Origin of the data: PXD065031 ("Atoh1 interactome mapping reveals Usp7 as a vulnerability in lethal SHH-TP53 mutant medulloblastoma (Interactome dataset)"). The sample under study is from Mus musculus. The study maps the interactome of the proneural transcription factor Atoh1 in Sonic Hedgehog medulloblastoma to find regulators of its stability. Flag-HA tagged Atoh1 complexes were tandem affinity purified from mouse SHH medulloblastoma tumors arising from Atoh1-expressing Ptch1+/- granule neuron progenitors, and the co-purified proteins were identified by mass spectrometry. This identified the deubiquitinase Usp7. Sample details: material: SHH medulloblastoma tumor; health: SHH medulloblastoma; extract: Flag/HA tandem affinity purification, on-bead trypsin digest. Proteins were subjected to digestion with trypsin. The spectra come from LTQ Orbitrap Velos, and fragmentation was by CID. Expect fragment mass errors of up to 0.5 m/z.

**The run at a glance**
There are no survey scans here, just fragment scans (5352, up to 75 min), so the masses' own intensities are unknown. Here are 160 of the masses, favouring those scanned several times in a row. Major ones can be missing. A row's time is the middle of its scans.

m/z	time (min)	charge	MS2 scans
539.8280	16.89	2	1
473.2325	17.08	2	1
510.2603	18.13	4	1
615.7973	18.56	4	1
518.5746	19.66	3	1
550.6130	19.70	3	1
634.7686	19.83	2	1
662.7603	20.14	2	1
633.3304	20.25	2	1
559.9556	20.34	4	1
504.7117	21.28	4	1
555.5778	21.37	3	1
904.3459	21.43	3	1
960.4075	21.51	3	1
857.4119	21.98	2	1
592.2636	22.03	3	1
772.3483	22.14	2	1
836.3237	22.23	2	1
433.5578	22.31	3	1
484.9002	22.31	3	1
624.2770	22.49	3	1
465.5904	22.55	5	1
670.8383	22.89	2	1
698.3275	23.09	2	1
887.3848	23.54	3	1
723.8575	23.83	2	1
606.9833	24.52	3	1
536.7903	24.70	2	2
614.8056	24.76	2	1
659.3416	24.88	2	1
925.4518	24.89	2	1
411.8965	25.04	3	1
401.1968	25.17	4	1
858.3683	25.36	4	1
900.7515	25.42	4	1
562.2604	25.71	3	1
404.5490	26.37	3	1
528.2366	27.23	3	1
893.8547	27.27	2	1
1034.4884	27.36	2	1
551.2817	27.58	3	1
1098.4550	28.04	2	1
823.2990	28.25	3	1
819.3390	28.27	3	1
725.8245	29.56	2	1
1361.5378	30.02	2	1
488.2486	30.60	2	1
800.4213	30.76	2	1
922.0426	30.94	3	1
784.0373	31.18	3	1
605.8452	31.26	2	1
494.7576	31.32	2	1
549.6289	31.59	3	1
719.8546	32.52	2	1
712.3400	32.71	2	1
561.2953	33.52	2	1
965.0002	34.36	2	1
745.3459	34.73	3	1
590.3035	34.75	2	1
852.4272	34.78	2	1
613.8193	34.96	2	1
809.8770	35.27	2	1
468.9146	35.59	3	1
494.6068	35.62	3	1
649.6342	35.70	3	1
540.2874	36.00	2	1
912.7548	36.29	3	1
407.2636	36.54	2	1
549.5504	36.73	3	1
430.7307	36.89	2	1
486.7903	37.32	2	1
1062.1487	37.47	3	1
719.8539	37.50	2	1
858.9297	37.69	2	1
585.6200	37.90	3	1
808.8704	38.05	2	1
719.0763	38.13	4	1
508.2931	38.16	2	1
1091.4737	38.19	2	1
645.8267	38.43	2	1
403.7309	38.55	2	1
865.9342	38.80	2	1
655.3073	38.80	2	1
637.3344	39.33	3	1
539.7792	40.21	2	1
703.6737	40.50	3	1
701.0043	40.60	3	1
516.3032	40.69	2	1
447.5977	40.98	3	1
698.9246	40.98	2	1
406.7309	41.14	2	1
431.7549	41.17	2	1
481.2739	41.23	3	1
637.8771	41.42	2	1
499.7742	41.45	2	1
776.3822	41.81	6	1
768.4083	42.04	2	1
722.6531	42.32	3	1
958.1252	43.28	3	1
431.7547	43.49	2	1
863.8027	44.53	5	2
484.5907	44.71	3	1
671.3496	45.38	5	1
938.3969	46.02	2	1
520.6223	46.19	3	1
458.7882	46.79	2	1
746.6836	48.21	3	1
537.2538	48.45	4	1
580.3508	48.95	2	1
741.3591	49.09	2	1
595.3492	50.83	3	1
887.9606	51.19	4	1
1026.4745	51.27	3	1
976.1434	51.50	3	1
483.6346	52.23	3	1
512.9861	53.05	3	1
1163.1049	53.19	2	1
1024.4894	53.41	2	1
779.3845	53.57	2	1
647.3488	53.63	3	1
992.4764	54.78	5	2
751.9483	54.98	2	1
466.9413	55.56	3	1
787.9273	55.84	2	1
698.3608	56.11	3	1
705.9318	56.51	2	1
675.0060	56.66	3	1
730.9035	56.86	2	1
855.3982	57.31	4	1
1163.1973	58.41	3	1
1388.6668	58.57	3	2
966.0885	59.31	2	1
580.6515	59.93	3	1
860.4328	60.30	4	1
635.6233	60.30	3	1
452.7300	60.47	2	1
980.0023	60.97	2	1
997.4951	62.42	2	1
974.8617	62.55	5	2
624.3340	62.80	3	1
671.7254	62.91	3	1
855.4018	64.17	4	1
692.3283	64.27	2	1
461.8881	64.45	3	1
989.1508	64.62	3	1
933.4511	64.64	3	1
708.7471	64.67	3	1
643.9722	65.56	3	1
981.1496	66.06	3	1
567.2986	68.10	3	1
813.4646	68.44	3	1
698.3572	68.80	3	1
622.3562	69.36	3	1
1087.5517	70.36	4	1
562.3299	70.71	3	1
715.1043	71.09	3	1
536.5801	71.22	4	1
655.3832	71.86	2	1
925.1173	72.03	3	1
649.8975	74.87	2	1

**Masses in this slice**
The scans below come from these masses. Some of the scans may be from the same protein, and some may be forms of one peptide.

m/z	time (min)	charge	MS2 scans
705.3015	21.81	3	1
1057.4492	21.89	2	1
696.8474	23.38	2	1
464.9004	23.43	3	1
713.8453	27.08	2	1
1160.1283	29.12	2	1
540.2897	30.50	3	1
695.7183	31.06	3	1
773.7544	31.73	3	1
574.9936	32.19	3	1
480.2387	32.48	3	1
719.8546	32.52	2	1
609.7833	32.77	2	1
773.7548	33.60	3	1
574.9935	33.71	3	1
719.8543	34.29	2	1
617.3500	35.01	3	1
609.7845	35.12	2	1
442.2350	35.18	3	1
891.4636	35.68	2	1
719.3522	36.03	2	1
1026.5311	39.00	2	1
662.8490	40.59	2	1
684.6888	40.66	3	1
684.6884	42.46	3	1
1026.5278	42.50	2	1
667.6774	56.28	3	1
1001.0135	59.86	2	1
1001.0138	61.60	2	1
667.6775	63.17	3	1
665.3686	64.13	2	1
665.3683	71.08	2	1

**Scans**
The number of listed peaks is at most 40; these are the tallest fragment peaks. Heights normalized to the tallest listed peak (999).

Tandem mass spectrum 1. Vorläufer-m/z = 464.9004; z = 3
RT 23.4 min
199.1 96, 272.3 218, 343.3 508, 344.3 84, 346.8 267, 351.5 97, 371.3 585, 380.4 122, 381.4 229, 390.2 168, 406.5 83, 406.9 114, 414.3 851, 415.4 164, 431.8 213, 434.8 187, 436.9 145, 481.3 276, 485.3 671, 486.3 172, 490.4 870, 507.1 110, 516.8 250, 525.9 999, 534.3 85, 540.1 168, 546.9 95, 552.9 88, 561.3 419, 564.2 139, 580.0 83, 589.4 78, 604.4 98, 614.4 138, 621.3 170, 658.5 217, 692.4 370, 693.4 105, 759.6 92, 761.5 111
Marked peaks: 272.3 (y2), 343.3 (y3), 346.8 (b7++), 351.5 (y7++), 381.4 (b8-H2O++), 390.2 (b8++), 414.3 (y4), 481.3 (b10-H2O++), 485.3 (y5), 486.3 (y5 iso1), 490.4 (b10++), 516.8 (b11-H2O++), 525.9 (b11++), 561.3 (b12++), 564.2 (b5), 614.4 (y6), 621.3 (b6), 692.4 (b7), 693.4 (b7 iso1), 761.5 (b8-H2O)
ID: HSPELGASEAAAPR
How sure: 0.99
Protein: Transcription factor Atoh1 (Atoh1, P48985)

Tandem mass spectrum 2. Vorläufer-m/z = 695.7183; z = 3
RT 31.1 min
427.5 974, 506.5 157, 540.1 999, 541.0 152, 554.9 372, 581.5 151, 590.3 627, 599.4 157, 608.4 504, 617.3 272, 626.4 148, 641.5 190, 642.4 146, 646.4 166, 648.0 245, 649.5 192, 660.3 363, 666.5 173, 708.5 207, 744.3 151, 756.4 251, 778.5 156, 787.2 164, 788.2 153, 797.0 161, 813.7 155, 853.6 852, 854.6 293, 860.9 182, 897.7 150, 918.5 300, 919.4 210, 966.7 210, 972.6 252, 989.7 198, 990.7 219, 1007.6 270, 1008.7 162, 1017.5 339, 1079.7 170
Marked peaks: 427.5 (y8++), 540.1 (y10++), 581.5 (y11-H2O++ or b5-H2O), 590.3 (y11++), 599.4 (b5), 617.3 (b11++), 641.5 (y6-H2O), 744.3 (y14++), 756.4 (y7), 853.6 (y8), 854.6 (y8 iso1), 1007.6 (b9), 1008.7 (b9 iso1)
ID: QPHHVPPLTPQPPATLQAR
How sure: 0.85
Protein: Transcription factor Atoh1 (Atoh1, P48985)

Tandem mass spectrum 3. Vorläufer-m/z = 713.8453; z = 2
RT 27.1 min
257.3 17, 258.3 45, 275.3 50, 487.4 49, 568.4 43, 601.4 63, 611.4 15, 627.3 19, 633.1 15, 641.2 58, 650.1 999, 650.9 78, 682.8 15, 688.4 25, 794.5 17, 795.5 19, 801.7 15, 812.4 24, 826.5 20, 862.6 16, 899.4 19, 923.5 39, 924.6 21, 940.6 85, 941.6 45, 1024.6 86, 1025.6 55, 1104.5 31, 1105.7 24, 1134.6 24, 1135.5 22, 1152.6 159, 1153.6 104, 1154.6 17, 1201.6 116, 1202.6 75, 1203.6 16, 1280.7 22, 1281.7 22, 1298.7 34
Marked peaks: 257.3 (y2-H2O), 258.3 (y2-NH3), 275.3 (y2), 650.1 (y5), 650.9 (y5 iso1), 1134.6 (b10-H2O), 1152.6 (b10), 1153.6 (b10 iso1), 1280.7 (b11), 1281.7 (b11 iso1)
ID: RFALSAMDMEQK
How sure: 0.80
Protein: Glutaminase liver isoform, mitochondrial (Gls2, Q571F8), if the peptide is right

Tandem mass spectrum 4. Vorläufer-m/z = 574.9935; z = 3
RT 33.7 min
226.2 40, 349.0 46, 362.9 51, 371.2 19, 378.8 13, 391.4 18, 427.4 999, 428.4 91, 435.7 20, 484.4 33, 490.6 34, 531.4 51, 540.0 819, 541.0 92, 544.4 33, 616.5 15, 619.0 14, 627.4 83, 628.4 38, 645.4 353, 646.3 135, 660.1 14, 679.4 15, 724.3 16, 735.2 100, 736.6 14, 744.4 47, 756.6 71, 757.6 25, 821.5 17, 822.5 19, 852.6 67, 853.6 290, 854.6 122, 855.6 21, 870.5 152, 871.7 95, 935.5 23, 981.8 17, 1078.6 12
Relative to scan 2, the neutral mass is about 362.17 Da lighter. Shared peaks include that scan's y7, y8, y8++ and y10++. Shifted by that mass: that scan's b9 to 645.4 (b6 here).
Marked peaks: 427.4 (y8++), 484.4 (b9++), 540.0 (y10++), 544.4 (b5), 627.4 (b6-H2O), 628.4 (b6-H2O iso1), 645.4 (b6), 646.3 (b6 iso1), 735.2 (y14-H2O++), 756.6 (y7), 757.6 (y7 iso1), 852.6 (b8-H2O), 853.6 (y8), 854.6 (y8 iso1), 870.5 (b8), 871.7 (b8 iso1)
ID: HVPPLTPQPPATLQAR
How sure: 0.90
Protein: Transcription factor Atoh1 (Atoh1, P48985)

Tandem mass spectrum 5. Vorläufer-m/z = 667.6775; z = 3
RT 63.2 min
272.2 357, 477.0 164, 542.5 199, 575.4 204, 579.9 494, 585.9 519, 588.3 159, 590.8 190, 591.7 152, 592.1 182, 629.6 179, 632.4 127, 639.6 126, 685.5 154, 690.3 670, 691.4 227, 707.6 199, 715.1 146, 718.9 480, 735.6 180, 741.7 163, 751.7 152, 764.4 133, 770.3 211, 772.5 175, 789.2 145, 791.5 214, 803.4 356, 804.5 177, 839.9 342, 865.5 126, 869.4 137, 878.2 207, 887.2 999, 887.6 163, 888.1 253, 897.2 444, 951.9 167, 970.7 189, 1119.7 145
Marked peaks: 272.2 (y2), 575.4 (y5), 588.3 (b5), 685.5 (b6), 690.3 (y6), 691.4 (y6 iso1), 707.6 (y13++), 789.2 (y14++), 803.4 (y7), 804.5 (y7 iso1), 865.5 (b16++), 878.2 (y16-H2O++), 887.2 (y16++)
ID: DLPVYPAELSLLDSTDPR
How sure: 0.90
Protein: Transcription factor Atoh1 (Atoh1, P48985)

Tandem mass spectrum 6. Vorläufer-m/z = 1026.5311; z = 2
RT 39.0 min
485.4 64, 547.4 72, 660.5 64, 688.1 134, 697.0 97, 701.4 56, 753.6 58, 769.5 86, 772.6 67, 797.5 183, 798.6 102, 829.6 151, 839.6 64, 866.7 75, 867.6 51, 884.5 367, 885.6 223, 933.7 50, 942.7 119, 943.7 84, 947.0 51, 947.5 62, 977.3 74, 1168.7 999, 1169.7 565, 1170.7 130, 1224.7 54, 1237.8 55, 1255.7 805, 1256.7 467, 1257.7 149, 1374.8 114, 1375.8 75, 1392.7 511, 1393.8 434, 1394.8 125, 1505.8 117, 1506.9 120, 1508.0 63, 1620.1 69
Marked peaks: 485.4 (y5), 547.4 (b5), 660.5 (b6), 688.1 (y14-H2O++), 697.0 (y14++), 701.4 (y7), 753.6 (y15++), 769.5 (a7), 772.6 (y8), 797.5 (b7), 798.6 (b7 iso1), 829.6 (y9), 866.7 (b8-H2O), 884.5 (b8), 885.6 (b8 iso1), 942.7 (y10), 943.7 (y10 iso1), 1168.7 (y12), 1169.7 (y12 iso1), 1237.8 (y13-H2O), 1255.7 (y13), 1256.7 (y13 iso1), 1374.8 (y14-H2O), 1392.7 (y14), 1393.8 (y14 iso1), 1505.8 (y15), 1506.9 (y15 iso1)
ID: AAQYLLHSPELGASEAAAPR
How sure: 0.90
Protein: Transcription factor Atoh1 (Atoh1, P48985)

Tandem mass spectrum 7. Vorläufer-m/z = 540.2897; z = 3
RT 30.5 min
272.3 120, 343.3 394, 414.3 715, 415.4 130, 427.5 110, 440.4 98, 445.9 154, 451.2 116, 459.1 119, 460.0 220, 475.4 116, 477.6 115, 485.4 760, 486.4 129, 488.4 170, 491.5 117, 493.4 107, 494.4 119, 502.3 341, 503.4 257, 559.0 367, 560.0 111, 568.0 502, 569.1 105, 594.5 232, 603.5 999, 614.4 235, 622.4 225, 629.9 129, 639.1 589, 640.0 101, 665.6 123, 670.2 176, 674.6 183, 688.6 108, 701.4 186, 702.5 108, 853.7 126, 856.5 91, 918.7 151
Compared with scan 1, the neutral mass is about 226.17 Da heavier. Shared peaks include scan 1's y2, y3, y4, y5 and y6. Shifted by that mass, divided by the ion's charge: that scan's b7 to 918.7 (b9 here), b7++ to 460.0 (b9++ here), b10++ to 603.5 (b12++ here), b11++ to 639.1 (b13++ here), b12++ to 674.6 (b14++ here).
Marked peaks: 272.3 (y2), 343.3 (y3), 414.3 (y4), 460.0 (b9++), 485.4 (y5), 486.4 (y5 iso1), 494.4 (b10-H2O++), 559.0 (b11-H2O++), 568.0 (b11++), 594.5 (b12-H2O++), 603.5 (b12++), 614.4 (y6), 629.9 (b13-H2O++), 639.1 (b13++), 665.6 (b14-H2O++), 674.6 (b14++), 701.4 (y7), 702.5 (y7 iso1), 918.7 (b9)
ID: LLHSPELGASEAAAPR
How sure: 0.99
Protein: Transcription factor Atoh1 (Atoh1, P48985)

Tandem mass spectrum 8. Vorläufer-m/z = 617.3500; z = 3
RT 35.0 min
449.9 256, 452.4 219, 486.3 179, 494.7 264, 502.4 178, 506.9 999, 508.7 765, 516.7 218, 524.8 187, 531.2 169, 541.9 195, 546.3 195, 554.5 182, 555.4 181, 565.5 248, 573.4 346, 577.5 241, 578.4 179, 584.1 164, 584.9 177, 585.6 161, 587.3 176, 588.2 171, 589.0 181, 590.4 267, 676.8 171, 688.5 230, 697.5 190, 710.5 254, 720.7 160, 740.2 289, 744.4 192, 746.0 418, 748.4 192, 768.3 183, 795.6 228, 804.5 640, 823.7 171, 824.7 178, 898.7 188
Marked peaks: 449.9 (y8++), 502.4 (y4), 688.5 (y6), 804.5 (y14++)
ID: IENKPLQEPLSVNQIK
How sure: 0.90
Protein: Zinc finger E-box-binding homeobox 1 (Zeb1, Q64318)

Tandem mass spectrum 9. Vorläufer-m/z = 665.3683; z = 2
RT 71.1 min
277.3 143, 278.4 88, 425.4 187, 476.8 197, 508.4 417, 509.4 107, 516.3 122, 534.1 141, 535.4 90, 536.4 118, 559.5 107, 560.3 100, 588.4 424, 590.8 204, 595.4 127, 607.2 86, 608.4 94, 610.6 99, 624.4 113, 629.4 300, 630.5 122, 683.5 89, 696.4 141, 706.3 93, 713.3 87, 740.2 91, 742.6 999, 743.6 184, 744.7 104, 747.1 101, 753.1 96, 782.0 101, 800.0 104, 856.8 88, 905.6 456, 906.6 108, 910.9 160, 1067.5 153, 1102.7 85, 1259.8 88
Marked peaks: no assignments
ID: no confident match

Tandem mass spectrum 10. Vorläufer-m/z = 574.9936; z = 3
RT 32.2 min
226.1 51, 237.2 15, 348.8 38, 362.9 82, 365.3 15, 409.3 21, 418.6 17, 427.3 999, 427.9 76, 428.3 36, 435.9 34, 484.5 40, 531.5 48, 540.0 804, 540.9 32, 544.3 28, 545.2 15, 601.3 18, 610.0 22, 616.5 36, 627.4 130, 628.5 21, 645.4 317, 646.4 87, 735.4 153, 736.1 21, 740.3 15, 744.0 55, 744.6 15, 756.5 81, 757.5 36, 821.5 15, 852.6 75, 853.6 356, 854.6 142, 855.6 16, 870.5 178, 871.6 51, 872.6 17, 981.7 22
The same precursor as scan 4, but 2 min earlier. Shared peaks include scan 4's b5, b6, b8, b9++, y7, y8, y8++ and y10++.
Marked peaks: 237.2 (b2), 362.9 (b7-H2O++), 427.3 (y8++), 435.9 (b8++), 484.5 (b9++), 540.0 (y10++), 544.3 (b5), 610.0 (b12-H2O++), 627.4 (b6-H2O), 628.5 (b6-H2O iso1), 645.4 (b6), 646.4 (b6 iso1), 735.4 (y14-NH3++ or y14-H2O++), 744.0 (y14++), 756.5 (y7), 757.5 (y7 iso1), 853.6 (y8), 854.6 (y8 iso1), 870.5 (b8), 871.6 (b8 iso1), 981.7 (y9)
ID: HVPPLTPQPPATLQAR
How sure: 0.90
Protein: Transcription factor Atoh1 (Atoh1, P48985)

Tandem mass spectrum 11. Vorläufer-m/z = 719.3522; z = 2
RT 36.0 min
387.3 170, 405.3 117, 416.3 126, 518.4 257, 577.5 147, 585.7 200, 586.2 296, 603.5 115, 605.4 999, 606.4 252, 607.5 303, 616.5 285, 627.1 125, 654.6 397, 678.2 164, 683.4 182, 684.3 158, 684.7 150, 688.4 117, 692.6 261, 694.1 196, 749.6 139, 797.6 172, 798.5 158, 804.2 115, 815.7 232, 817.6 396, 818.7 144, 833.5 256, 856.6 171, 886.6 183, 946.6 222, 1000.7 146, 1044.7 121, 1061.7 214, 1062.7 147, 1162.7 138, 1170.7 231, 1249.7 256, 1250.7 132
Marked peaks: 387.3 (y3-H2O), 405.3 (y3), 518.4 (y4), 605.4 (y5), 606.4 (y5 iso1), 817.6 (y7), 818.7 (y7 iso1), 833.5 (b8), 946.6 (y8), 1061.7 (y9), 1062.7 (y9 iso1), 1162.7 (y10 or b11), 1249.7 (y11), 1250.7 (y11 iso1)
ID: TSSTDEVLSLEEK
How sure: 0.99
Protein: Isoform E47 of Transcription factor E2-alpha (Tcf3, P15806-2)

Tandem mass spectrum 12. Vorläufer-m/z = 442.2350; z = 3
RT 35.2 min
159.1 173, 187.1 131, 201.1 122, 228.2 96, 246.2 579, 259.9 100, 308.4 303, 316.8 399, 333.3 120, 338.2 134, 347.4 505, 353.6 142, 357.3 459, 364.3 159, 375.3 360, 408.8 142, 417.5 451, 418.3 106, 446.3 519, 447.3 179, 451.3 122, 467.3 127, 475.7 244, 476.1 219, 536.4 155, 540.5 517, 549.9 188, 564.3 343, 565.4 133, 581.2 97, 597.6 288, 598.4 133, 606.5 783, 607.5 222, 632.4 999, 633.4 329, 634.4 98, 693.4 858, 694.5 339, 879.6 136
Marked peaks: 159.1 (imm W), 228.2 (y2-H2O), 246.2 (y2), 316.8 (y5++), 338.2 (b6-H2O++), 347.4 (b6++), 364.3 (b3), 375.3 (y3), 446.3 (y4), 447.3 (y4 iso1), 475.7 (b8++), 540.5 (b9++), 549.9 (y9++), 564.3 (b5), 565.4 (b5 iso1), 597.6 (y10-H2O++), 606.5 (y10++), 632.4 (y5), 633.4 (y5 iso1), 693.4 (b6), 694.5 (b6 iso1), 879.6 (b7)
ID: LLHAEEWAEVK
How sure: 0.99
Protein: Transcription factor Atoh1 (Atoh1, P48985)

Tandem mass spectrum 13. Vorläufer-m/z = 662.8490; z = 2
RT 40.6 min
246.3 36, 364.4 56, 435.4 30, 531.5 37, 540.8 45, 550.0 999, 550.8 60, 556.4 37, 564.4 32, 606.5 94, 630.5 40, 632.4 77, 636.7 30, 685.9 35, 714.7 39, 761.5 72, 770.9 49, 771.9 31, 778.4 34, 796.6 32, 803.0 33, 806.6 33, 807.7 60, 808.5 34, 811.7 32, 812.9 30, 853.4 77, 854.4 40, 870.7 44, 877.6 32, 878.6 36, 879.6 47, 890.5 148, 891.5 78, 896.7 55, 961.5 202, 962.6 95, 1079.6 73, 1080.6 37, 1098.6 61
Same neutral mass as scan 12, in a different charge state, but 5 min later. Shared peaks include scan 12's b3, b5, b7, y2, y5, y9++ and y10++.
Marked peaks: 246.3 (y2), 364.4 (b3), 435.4 (b4), 550.0 (y9++), 564.4 (b5), 606.5 (y10++), 632.4 (y5), 761.5 (y6), 879.6 (b7), 890.5 (y7), 891.5 (y7 iso1), 961.5 (y8), 962.6 (y8 iso1), 1079.6 (b9), 1098.6 (y9)
ID: LLHAEEWAEVK
How sure: 0.99
Protein: Transcription factor Atoh1 (Atoh1, P48985)

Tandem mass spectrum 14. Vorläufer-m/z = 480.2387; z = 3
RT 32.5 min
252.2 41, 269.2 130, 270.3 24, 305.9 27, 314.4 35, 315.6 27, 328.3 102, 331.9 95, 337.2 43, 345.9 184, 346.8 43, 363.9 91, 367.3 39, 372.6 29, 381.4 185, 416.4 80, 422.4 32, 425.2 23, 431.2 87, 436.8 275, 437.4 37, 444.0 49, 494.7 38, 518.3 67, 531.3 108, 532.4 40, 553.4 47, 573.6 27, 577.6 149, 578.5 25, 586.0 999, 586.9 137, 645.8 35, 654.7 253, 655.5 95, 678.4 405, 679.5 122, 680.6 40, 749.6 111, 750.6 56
Marked peaks: 269.2 (b2), 345.9 (b6++), 381.4 (b7++), 416.4 (y3), 436.8 (y11+++), 444.0 (y7++), 531.3 (y4), 532.4 (y4 iso1), 553.4 (b5), 586.0 (y10++), 654.7 (y11++), 678.4 (y5), 679.5 (y5 iso1), 749.6 (y6), 750.6 (y6 iso1)
ID: MHGLNHAFDQLR
How sure: 0.99
Protein: Transcription factor Atoh1 (Atoh1, P48985)

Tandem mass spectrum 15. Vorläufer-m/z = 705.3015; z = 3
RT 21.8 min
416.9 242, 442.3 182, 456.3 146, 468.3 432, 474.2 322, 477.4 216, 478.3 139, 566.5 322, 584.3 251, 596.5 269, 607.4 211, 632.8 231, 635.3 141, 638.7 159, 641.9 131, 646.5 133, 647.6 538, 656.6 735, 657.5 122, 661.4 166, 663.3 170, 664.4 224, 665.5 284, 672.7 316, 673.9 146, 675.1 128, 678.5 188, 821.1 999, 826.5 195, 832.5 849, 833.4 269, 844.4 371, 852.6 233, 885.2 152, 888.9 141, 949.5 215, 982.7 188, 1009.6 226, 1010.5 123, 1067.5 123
Marked peaks: 416.9 (y7++), 456.3 (b4-H2O), 474.2 (b4), 566.5 (y10++), 607.4 (y5), 641.9 (b12++), 821.1 (y15++), 832.5 (y7), 833.4 (y7 iso1), 885.2 (y16++), 949.5 (y17++), 982.7 (b9)
ID: TDEQPQPADGNEPQEDSTR
How sure: 0.90
Protein: Zinc finger E-box-binding homeobox 1 (Zeb1, Q64318)

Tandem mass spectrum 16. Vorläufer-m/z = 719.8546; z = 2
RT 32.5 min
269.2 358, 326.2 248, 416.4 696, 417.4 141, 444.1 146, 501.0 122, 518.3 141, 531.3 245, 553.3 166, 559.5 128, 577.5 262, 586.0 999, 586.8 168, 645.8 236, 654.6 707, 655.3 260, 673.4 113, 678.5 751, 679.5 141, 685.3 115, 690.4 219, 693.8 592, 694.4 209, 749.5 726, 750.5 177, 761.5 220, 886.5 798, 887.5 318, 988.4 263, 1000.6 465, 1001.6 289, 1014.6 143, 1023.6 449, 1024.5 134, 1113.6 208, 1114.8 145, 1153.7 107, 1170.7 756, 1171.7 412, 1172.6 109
Same neutral mass as scan 14, at another charge and at about the same time. The peaks in common include scan 14's b5, y3, y4, y5, y6, y7++, y10++ and y11++.
Marked peaks: 269.2 (b2), 326.2 (b3), 416.4 (y3), 417.4 (y3 iso1), 444.1 (y7++), 501.0 (y8++), 531.3 (y4), 553.3 (b5), 586.0 (y10++), 654.6 (y11++), 673.4 (b6-NH3), 678.5 (y5), 679.5 (y5 iso1), 690.4 (b6), 749.5 (y6), 750.5 (y6 iso1), 761.5 (b7), 886.5 (y7), 887.5 (y7 iso1), 1000.6 (y8), 1001.6 (y8 iso1), 1023.6 (b9), 1024.5 (b9 iso1), 1113.6 (y9), 1114.8 (y9 iso1), 1153.7 (y10-NH3), 1170.7 (y10), 1171.7 (y10 iso1)
ID: MHGLNHAFDQLR
How sure: 0.99
Protein: Transcription factor Atoh1 (Atoh1, P48985)

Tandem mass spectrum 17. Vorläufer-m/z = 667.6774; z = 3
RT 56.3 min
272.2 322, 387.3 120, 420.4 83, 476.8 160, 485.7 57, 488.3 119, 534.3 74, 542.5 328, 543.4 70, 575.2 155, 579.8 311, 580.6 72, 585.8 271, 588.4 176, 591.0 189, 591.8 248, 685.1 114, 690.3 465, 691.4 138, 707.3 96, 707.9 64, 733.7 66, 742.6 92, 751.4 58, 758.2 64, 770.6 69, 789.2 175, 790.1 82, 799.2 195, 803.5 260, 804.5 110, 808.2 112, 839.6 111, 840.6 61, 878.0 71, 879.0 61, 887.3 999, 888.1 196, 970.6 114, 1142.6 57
The same precursor as scan 5, but 7 min earlier. Shared peaks include scan 5's b5, y2, y5, y6, y7, y13++, y14++ and y16++.
Marked peaks: 272.2 (y2), 387.3 (y3), 488.3 (y4), 534.3 (b10-H2O++), 575.2 (y5), 588.4 (b5), 591.0 (b11-H2O++), 690.3 (y6), 691.4 (y6 iso1), 707.3 (y13++), 789.2 (y14++), 799.2 (b15-H2O++), 803.5 (y7), 804.5 (y7 iso1), 808.2 (b15++), 878.0 (y16-H2O++), 887.3 (y16++)
ID: DLPVYPAELSLLDSTDPR
How sure: 0.99
Protein: Transcription factor Atoh1 (Atoh1, P48985)

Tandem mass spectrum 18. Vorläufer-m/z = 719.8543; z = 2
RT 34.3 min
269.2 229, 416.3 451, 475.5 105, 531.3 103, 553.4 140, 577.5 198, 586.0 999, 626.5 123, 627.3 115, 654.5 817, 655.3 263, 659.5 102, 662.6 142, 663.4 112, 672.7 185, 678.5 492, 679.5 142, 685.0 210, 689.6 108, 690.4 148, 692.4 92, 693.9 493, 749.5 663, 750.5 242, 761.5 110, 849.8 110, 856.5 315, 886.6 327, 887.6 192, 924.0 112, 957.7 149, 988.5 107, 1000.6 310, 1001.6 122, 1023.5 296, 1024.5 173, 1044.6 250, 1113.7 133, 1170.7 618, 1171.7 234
Same neutral mass as scan 14, in a different charge state, but 2 min later. Recurring here: scan 14's b2, b5, y3, y4, y5, y6, y10++ and y11++.
Marked peaks: 269.2 (b2), 416.3 (y3), 531.3 (y4), 553.4 (b5), 586.0 (y10++), 654.5 (y11++), 678.5 (y5), 679.5 (y5 iso1), 690.4 (b6), 749.5 (y6), 750.5 (y6 iso1), 761.5 (b7), 886.6 (y7), 887.6 (y7 iso1), 1000.6 (y8), 1001.6 (y8 iso1), 1023.5 (b9), 1024.5 (b9 iso1), 1113.7 (y9), 1170.7 (y10), 1171.7 (y10 iso1)
ID: MHGLNHAFDQLR
How sure: 0.99
Protein: Transcription factor Atoh1 (Atoh1, P48985)

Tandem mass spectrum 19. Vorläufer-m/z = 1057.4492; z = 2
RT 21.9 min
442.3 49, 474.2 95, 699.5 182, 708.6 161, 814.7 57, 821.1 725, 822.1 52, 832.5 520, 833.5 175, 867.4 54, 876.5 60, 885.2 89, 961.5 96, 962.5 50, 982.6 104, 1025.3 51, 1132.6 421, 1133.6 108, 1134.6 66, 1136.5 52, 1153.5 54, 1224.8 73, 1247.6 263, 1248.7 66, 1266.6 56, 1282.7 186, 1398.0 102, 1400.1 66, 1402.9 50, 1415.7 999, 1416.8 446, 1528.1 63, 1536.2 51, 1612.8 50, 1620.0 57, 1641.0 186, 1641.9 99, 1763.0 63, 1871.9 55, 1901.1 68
The same neutral mass as scan 15, at another charge and at about the same time. Recurring here: that scan's b4, b9, y7, y15++ and y16++.
Marked peaks: 474.2 (b4), 699.5 (b6), 708.6 (y13++), 821.1 (y15++), 832.5 (y7), 833.5 (y7 iso1), 867.4 (b8), 885.2 (y16++), 961.5 (y8), 962.5 (y8 iso1), 982.6 (b9), 1132.6 (y10), 1133.6 (y10 iso1), 1136.5 (b11-NH3), 1153.5 (b11), 1247.6 (y11), 1248.7 (y11 iso1), 1282.7 (b12), 1415.7 (y13), 1416.8 (y13 iso1), 1641.0 (y15), 1641.9 (y15 iso1)
ID: TDEQPQPADGNEPQEDSTR
How sure: 0.90
Protein: Zinc finger E-box-binding homeobox 1 (Zeb1, Q64318)

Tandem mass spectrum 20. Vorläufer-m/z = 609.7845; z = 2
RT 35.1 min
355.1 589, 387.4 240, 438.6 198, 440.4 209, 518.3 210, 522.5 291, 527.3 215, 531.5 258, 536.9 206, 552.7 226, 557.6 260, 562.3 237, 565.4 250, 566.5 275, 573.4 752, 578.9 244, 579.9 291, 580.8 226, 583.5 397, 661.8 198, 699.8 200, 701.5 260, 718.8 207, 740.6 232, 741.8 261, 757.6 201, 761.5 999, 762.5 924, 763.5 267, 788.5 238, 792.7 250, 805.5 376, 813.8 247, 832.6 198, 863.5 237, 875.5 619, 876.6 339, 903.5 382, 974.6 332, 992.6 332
Marked peaks: 387.4 (y3), 518.3 (b5), 573.4 (y5), 701.5 (y6), 788.5 (y7), 903.5 (y8), 974.6 (y9)
ID: DEADSQGELVR
How sure: 0.99
Protein: Transcription factor Atoh1 (Atoh1, P48985)

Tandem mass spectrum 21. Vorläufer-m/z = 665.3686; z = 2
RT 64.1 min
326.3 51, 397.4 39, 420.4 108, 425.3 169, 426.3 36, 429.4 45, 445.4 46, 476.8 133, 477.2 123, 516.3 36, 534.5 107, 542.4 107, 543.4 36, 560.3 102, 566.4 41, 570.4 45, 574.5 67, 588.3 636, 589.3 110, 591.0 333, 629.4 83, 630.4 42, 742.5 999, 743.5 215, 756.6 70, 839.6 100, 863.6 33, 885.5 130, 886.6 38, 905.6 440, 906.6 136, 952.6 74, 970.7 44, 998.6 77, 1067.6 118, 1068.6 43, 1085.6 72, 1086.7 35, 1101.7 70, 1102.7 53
Marked peaks: 326.3 (b3), 397.4 (a4), 425.3 (b4), 426.3 (b4 iso1), 445.4 (y4), 560.3 (a5), 570.4 (b5-H2O), 574.5 (y5), 588.3 (b5), 589.3 (b5 iso1), 742.5 (y7), 743.5 (y7 iso1), 885.5 (b8), 886.6 (b8 iso1), 905.6 (y8), 906.6 (y8 iso1), 970.7 (a9), 998.6 (b9), 1067.6 (b10-H2O), 1068.6 (b10-H2O iso1), 1085.6 (b10), 1086.7 (b10 iso1), 1101.7 (y10), 1102.7 (y10 iso1)
ID: DLPVYPAELSLL
How sure: 0.99
Protein: Transcription factor Atoh1 (Atoh1, P48985)

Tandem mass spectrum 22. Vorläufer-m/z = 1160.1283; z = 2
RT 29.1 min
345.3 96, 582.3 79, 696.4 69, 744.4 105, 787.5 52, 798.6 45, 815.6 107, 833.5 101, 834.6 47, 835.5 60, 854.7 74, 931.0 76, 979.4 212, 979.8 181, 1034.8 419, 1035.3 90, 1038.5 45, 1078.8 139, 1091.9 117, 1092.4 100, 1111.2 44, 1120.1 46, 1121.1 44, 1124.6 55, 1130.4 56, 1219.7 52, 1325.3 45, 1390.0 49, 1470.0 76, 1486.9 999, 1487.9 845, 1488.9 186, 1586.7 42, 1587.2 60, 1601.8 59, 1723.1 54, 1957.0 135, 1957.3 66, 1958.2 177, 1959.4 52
Marked peaks: 345.3 (b3-H2O), 744.4 (y14++), 815.6 (b7-H2O), 833.5 (b7), 834.6 (b7 iso1), 835.5 (y8-H2O), 979.4 (y18++), 1078.8 (y10), 1091.9 (y20++), 1390.0 (y13), 1470.0 (y14-NH3), 1486.9 (y14), 1487.9 (y14 iso1), 1723.1 (y16), 1957.0 (y18)
ID: HPQPHHVPPLTPQPPATLQAR
How sure: 0.90
Protein: Transcription factor Atoh1 (Atoh1, P48985)

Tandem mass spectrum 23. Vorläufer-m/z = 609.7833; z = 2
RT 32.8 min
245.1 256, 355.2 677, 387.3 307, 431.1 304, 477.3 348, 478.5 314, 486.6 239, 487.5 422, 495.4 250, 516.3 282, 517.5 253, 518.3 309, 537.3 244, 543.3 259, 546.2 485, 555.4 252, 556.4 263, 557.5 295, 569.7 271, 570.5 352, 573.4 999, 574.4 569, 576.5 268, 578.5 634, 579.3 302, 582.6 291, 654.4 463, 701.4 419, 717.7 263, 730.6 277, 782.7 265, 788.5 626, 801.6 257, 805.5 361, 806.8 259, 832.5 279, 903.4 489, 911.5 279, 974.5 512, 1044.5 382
The same precursor as scan 20, but 2 min earlier. Shared peaks include that scan's b5, y3, y5, y6, y7, y8 and y9.
Marked peaks: 245.1 (b2), 387.3 (y3), 431.1 (b4), 516.3 (y4), 518.3 (b5), 543.3 (y10-H2O++), 555.4 (y5-H2O), 556.4 (y5-NH3), 573.4 (y5), 701.4 (y6), 788.5 (y7), 832.5 (b8), 903.4 (y8), 974.5 (y9), 1044.5 (b10)
ID: DEADSQGELVR
How sure: 0.99
Protein: Transcription factor Atoh1 (Atoh1, P48985)

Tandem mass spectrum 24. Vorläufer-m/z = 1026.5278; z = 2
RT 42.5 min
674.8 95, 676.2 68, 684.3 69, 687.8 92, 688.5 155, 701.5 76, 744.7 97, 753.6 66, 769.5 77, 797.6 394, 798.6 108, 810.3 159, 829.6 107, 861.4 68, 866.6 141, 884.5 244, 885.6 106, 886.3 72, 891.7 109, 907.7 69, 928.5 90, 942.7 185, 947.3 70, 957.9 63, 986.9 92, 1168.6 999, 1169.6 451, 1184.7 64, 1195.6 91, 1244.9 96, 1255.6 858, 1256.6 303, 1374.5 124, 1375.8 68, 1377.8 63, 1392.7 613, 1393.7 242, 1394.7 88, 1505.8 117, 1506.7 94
The same precursor as scan 6, but 3 min later. Shared peaks include that scan's y7, y9, y10, y12, y13, y14, y15 and y15++.
Marked peaks: 684.3 (y7-NH3), 701.5 (y7), 744.7 (y15-H2O++), 753.6 (y15++), 769.5 (a7), 797.6 (b7), 798.6 (b7 iso1), 810.3 (y16++), 829.6 (y9), 866.6 (b8-H2O), 884.5 (b8), 885.6 (b8 iso1), 891.7 (y17++), 942.7 (y10), 1168.6 (y12), 1169.6 (y12 iso1), 1195.6 (a11), 1255.6 (y13), 1256.6 (y13 iso1), 1392.7 (y14), 1393.7 (y14 iso1), 1505.8 (y15), 1506.7 (y15 iso1)
ID: AAQYLLHSPELGASEAAAPR
How sure: 0.90
Protein: Transcription factor Atoh1 (Atoh1, P48985)

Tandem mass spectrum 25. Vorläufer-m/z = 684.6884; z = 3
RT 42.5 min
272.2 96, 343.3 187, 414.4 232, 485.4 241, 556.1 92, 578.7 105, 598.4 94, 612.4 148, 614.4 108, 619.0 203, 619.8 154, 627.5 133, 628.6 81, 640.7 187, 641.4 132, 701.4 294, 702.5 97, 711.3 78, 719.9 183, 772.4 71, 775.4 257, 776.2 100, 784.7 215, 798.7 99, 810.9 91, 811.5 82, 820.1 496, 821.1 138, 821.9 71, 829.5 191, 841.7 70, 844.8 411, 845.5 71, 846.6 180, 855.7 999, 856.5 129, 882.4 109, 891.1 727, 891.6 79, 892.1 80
Same neutral mass as scan 24, in a different charge state and at about the same time. Recurring here: scan 24's y7, y9 and y17++.
Marked peaks: 272.2 (y2), 343.3 (y3), 414.4 (y4), 485.4 (y5), 556.1 (b10++), 612.4 (b11++), 614.4 (y6), 701.4 (y7), 702.5 (y7 iso1), 719.9 (b14++), 772.4 (y8), 784.7 (b15++), 820.1 (b16++), 829.5 (y9), 846.6 (b17-H2O++), 855.7 (b17++), 891.1 (b18++), 891.6 (y17++)
ID: AAQYLLHSPELGASEAAAPR
How sure: 0.99
Protein: Transcription factor Atoh1 (Atoh1, P48985)

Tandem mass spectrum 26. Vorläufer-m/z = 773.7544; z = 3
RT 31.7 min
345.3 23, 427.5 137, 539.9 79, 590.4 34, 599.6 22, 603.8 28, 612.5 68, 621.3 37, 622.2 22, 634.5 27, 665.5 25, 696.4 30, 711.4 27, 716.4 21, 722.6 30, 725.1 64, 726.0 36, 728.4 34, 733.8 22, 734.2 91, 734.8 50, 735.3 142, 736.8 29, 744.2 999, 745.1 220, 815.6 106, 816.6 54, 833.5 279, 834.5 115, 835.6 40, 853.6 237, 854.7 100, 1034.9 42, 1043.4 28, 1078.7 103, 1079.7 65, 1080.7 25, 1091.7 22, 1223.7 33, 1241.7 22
Same neutral mass as scan 22, in a different charge state, but 3 min later. The peaks in common include scan 22's b7, y10, y14++ and y20++.
Marked peaks: 345.3 (b3-H2O), 427.5 (y8++), 539.9 (y10++), 590.4 (y11++), 612.5 (b11-H2O++), 621.3 (b11++), 716.4 (b6-H2O), 734.2 (b13++), 735.3 (y14-H2O++ or y14-NH3++), 744.2 (y14++), 815.6 (b7-H2O), 816.6 (b7-H2O iso1), 833.5 (b7), 834.5 (b7 iso1), 853.6 (y8), 854.7 (y8 iso1), 1043.4 (y19++), 1078.7 (y10), 1079.7 (y10 iso1), 1091.7 (y20++), 1223.7 (b11-H2O), 1241.7 (b11)
ID: HPQPHHVPPLTPQPPATLQAR
How sure: 0.90
Protein: Transcription factor Atoh1 (Atoh1, P48985)

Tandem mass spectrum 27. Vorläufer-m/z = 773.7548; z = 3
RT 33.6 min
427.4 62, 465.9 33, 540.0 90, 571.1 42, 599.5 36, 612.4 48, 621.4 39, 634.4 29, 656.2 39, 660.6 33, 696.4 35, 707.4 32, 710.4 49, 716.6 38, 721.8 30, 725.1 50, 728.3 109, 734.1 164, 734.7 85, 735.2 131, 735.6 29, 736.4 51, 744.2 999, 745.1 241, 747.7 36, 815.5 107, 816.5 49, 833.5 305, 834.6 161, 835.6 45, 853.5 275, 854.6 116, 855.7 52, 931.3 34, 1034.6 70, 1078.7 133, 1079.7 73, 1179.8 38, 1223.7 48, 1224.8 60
Same neutral mass as scan 22, at another charge, but 4 min later. Shared peaks include that scan's b7, y10 and y14++.
Marked peaks: 427.4 (y8++), 465.9 (b8++), 540.0 (y10++), 621.4 (b11++), 728.3 (y20+++), 734.1 (b13++), 744.2 (y14++), 815.5 (b7-H2O), 816.5 (b7-H2O iso1), 833.5 (b7), 834.6 (b7 iso1), 853.5 (y8), 854.6 (y8 iso1), 1078.7 (y10), 1079.7 (y10 iso1), 1179.8 (y11), 1223.7 (b11-H2O)
ID: HPQPHHVPPLTPQPPATLQAR
How sure: 0.90
Protein: Transcription factor Atoh1 (Atoh1, P48985)

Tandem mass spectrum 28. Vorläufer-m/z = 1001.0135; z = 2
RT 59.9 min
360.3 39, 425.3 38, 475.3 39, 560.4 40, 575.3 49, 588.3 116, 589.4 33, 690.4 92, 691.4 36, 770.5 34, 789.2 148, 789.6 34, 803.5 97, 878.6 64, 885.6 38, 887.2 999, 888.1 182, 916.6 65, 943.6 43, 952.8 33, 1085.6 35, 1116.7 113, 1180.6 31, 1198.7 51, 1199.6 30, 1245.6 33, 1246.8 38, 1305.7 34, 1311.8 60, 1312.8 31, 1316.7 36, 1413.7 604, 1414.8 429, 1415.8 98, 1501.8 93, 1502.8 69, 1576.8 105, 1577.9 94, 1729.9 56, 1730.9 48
Same neutral mass as scan 5, in a different charge state, but 3 min earlier. Recurring here: that scan's b5, y5, y6, y7, y14++ and y16++.
Marked peaks: 425.3 (b4), 560.4 (a5), 575.3 (y5), 588.3 (b5), 589.4 (b5 iso1), 690.4 (y6), 691.4 (y6 iso1), 789.2 (y14++), 803.5 (y7), 885.6 (b8), 887.2 (y16++), 916.6 (y8), 943.6 (y17++), 1085.6 (b10), 1116.7 (y10), 1180.6 (b11-H2O), 1198.7 (b11), 1199.6 (b11 iso1), 1245.6 (y11), 1311.8 (b12), 1312.8 (b12 iso1), 1316.7 (y12), 1413.7 (y13), 1414.8 (y13 iso1), 1576.8 (y14), 1577.9 (y14 iso1), 1729.9 (b16), 1730.9 (b16 iso1)
ID: DLPVYPAELSLLDSTDPR
How sure: 0.99
Protein: Transcription factor Atoh1 (Atoh1, P48985)

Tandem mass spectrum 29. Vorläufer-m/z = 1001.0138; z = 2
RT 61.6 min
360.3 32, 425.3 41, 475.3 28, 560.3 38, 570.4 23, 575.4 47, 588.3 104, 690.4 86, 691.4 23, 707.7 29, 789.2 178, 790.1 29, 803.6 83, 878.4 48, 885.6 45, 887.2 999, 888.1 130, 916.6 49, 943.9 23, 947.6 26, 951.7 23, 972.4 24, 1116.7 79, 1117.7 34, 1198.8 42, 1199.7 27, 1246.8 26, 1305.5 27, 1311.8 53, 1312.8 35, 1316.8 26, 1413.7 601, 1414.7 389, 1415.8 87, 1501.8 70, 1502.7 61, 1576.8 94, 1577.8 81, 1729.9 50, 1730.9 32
The same precursor as scan 28, but 2 min later. Shared peaks include that scan's y8, y10, y12, y13, y14, y14++, y16++ and y17++.
Marked peaks: 425.3 (b4), 560.3 (a5), 570.4 (b5-H2O), 575.4 (y5), 588.3 (b5), 690.4 (y6), 691.4 (y6 iso1), 707.7 (y13++), 789.2 (y14++), 803.6 (y7), 885.6 (b8), 887.2 (y16++), 916.6 (y8), 943.9 (y17++), 1116.7 (y10), 1117.7 (y10 iso1), 1198.8 (b11), 1199.7 (b11 iso1), 1311.8 (b12), 1312.8 (b12 iso1), 1316.8 (y12), 1413.7 (y13), 1414.7 (y13 iso1), 1576.8 (y14), 1577.8 (y14 iso1), 1729.9 (b16), 1730.9 (b16 iso1)
ID: DLPVYPAELSLLDSTDPR
How sure: 0.99
Protein: Transcription factor Atoh1 (Atoh1, P48985)

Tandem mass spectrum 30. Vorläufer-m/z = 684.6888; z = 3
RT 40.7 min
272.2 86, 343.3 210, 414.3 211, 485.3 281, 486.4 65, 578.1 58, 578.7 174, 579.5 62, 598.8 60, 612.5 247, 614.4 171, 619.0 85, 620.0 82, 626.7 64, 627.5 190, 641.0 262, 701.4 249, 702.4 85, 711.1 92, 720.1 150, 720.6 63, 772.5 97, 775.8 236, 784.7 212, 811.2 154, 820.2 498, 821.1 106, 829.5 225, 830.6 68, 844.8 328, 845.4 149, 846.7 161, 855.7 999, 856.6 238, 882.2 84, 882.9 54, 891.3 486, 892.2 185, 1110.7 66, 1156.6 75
Same precursor as scan 25, but 2 min earlier. Recurring here: that scan's y2, y3, y4, y5, y6, y7, y8 and y9.
Marked peaks: 272.2 (y2), 343.3 (y3), 414.3 (y4), 485.3 (y5), 486.4 (y5 iso1), 612.5 (b11++), 614.4 (y6), 641.0 (b12++), 701.4 (y7), 702.4 (y7 iso1), 711.1 (b14-H2O++), 720.1 (b14++), 772.5 (y8), 784.7 (b15++), 820.2 (b16++), 829.5 (y9), 830.6 (y9 iso1), 846.7 (b17-H2O++), 855.7 (b17++), 882.2 (b18-H2O++), 891.3 (b18++ or y17++), 1110.7 (b10)
ID: AAQYLLHSPELGASEAAAPR
How sure: 0.90
Protein: Transcription factor Atoh1 (Atoh1, P48985)

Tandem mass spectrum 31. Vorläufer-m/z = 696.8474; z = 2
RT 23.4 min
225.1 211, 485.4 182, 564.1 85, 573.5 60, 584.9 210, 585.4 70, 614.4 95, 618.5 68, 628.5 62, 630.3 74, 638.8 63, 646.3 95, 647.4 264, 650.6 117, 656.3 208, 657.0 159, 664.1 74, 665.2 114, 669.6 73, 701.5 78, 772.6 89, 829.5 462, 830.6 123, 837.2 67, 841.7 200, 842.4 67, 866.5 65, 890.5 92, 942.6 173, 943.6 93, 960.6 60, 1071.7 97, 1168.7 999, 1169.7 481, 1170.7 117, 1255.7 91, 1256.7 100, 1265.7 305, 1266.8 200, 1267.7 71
Compared with scan 7, this peptide measures about 226.17 Da lighter. Shared peaks include that scan's y5, y6 and y7.
Marked peaks: 225.1 (b2), 485.4 (y5), 584.9 (y12++), 614.4 (y6), 628.5 (y13++), 701.5 (y7), 772.6 (y8), 829.5 (y9), 830.6 (y9 iso1), 890.5 (b9-H2O), 942.6 (y10), 943.6 (y10 iso1), 1071.7 (y11), 1168.7 (y12), 1169.7 (y12 iso1), 1255.7 (y13)
ID: HSPELGASEAAAPR
How sure: 0.99
Protein: Transcription factor Atoh1 (Atoh1, P48985)

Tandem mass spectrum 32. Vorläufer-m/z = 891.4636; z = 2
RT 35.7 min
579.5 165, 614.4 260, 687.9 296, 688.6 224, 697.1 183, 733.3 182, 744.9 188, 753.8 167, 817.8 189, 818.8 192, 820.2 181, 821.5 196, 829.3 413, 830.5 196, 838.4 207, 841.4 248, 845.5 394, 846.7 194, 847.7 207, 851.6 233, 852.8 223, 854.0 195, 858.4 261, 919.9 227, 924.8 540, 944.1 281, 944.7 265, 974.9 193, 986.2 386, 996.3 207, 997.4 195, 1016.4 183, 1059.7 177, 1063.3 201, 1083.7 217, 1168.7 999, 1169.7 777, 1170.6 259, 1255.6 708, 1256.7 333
Against scan 24, this peptide measures about 270.13 Da lighter. Recurring here: that scan's y9, y12 and y13.
Marked peaks: 614.4 (y6 or b5), 697.1 (y14++), 829.3 (y9), 830.5 (y9 iso1), 1168.7 (y12), 1169.7 (y12 iso1), 1255.6 (y13), 1256.7 (y13 iso1)
ID: YLLHSPELGASEAAAPR
How sure: 0.75
Protein: Transcription factor Atoh1 (Atoh1, P48985), if the peptide is right

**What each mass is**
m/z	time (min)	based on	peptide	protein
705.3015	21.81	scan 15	TDEQPQPADGNEPQEDSTR	Zeb1
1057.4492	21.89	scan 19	TDEQPQPADGNEPQEDSTR	Zeb1
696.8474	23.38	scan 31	HSPELGASEAAAPR	Atoh1
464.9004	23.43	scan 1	HSPELGASEAAAPR	Atoh1
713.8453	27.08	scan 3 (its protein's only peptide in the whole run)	RFALSAMDMEQK (uncertain)	Gls2, if the peptide is right (rests on one peptide)
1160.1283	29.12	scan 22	HPQPHHVPPLTPQPPATLQAR	Atoh1
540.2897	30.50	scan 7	LLHSPELGASEAAAPR	Atoh1
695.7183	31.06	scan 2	QPHHVPPLTPQPPATLQAR	Atoh1
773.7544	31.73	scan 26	HPQPHHVPPLTPQPPATLQAR	Atoh1
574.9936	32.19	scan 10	HVPPLTPQPPATLQAR	Atoh1
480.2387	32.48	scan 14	MHGLNHAFDQLR	Atoh1
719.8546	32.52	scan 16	MHGLNHAFDQLR	Atoh1
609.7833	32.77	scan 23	DEADSQGELVR	Atoh1
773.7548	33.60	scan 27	HPQPHHVPPLTPQPPATLQAR	Atoh1
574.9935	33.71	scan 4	HVPPLTPQPPATLQAR	Atoh1
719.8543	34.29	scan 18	MHGLNHAFDQLR	Atoh1
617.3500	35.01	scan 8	IENKPLQEPLSVNQIK	Zeb1
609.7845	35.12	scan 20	DEADSQGELVR	Atoh1
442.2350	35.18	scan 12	LLHAEEWAEVK	Atoh1
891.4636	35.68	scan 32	YLLHSPELGASEAAAPR (uncertain)	Atoh1, if the peptide is right
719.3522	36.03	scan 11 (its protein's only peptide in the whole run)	TSSTDEVLSLEEK	Tcf3 (rests on one peptide)
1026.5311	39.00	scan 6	AAQYLLHSPELGASEAAAPR	Atoh1
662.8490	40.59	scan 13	LLHAEEWAEVK	Atoh1
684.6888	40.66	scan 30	AAQYLLHSPELGASEAAAPR	Atoh1
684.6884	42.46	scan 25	AAQYLLHSPELGASEAAAPR	Atoh1
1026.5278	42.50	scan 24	AAQYLLHSPELGASEAAAPR	Atoh1
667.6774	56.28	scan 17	DLPVYPAELSLLDSTDPR	Atoh1
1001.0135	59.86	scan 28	DLPVYPAELSLLDSTDPR	Atoh1
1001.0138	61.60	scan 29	DLPVYPAELSLLDSTDPR	Atoh1
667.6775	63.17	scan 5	DLPVYPAELSLLDSTDPR	Atoh1
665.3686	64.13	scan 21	DLPVYPAELSLL	Atoh1
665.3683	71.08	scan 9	unlabelled	-

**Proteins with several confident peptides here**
- Scans 1, 2, 4, 5, 6, 7, 10, 12, 13, 14, 16, 17, 18, 20, 21, 22, 23, 24, 25, 26, 27, 28, 29, 30 and 31: 11 peptides of Transcription factor Atoh1 (Atoh1, P48985). These scans cover residues 4-14, 22-60, 75-105 and 169-180 of its 351 residues. Scan 32 may belong here too.
- Scans 8, 15 and 19: 2 peptides of Zinc finger E-box-binding homeobox 1 (Zeb1, Q64318). These scans cover residues 312-327 and 636-654 of its 1117 residues.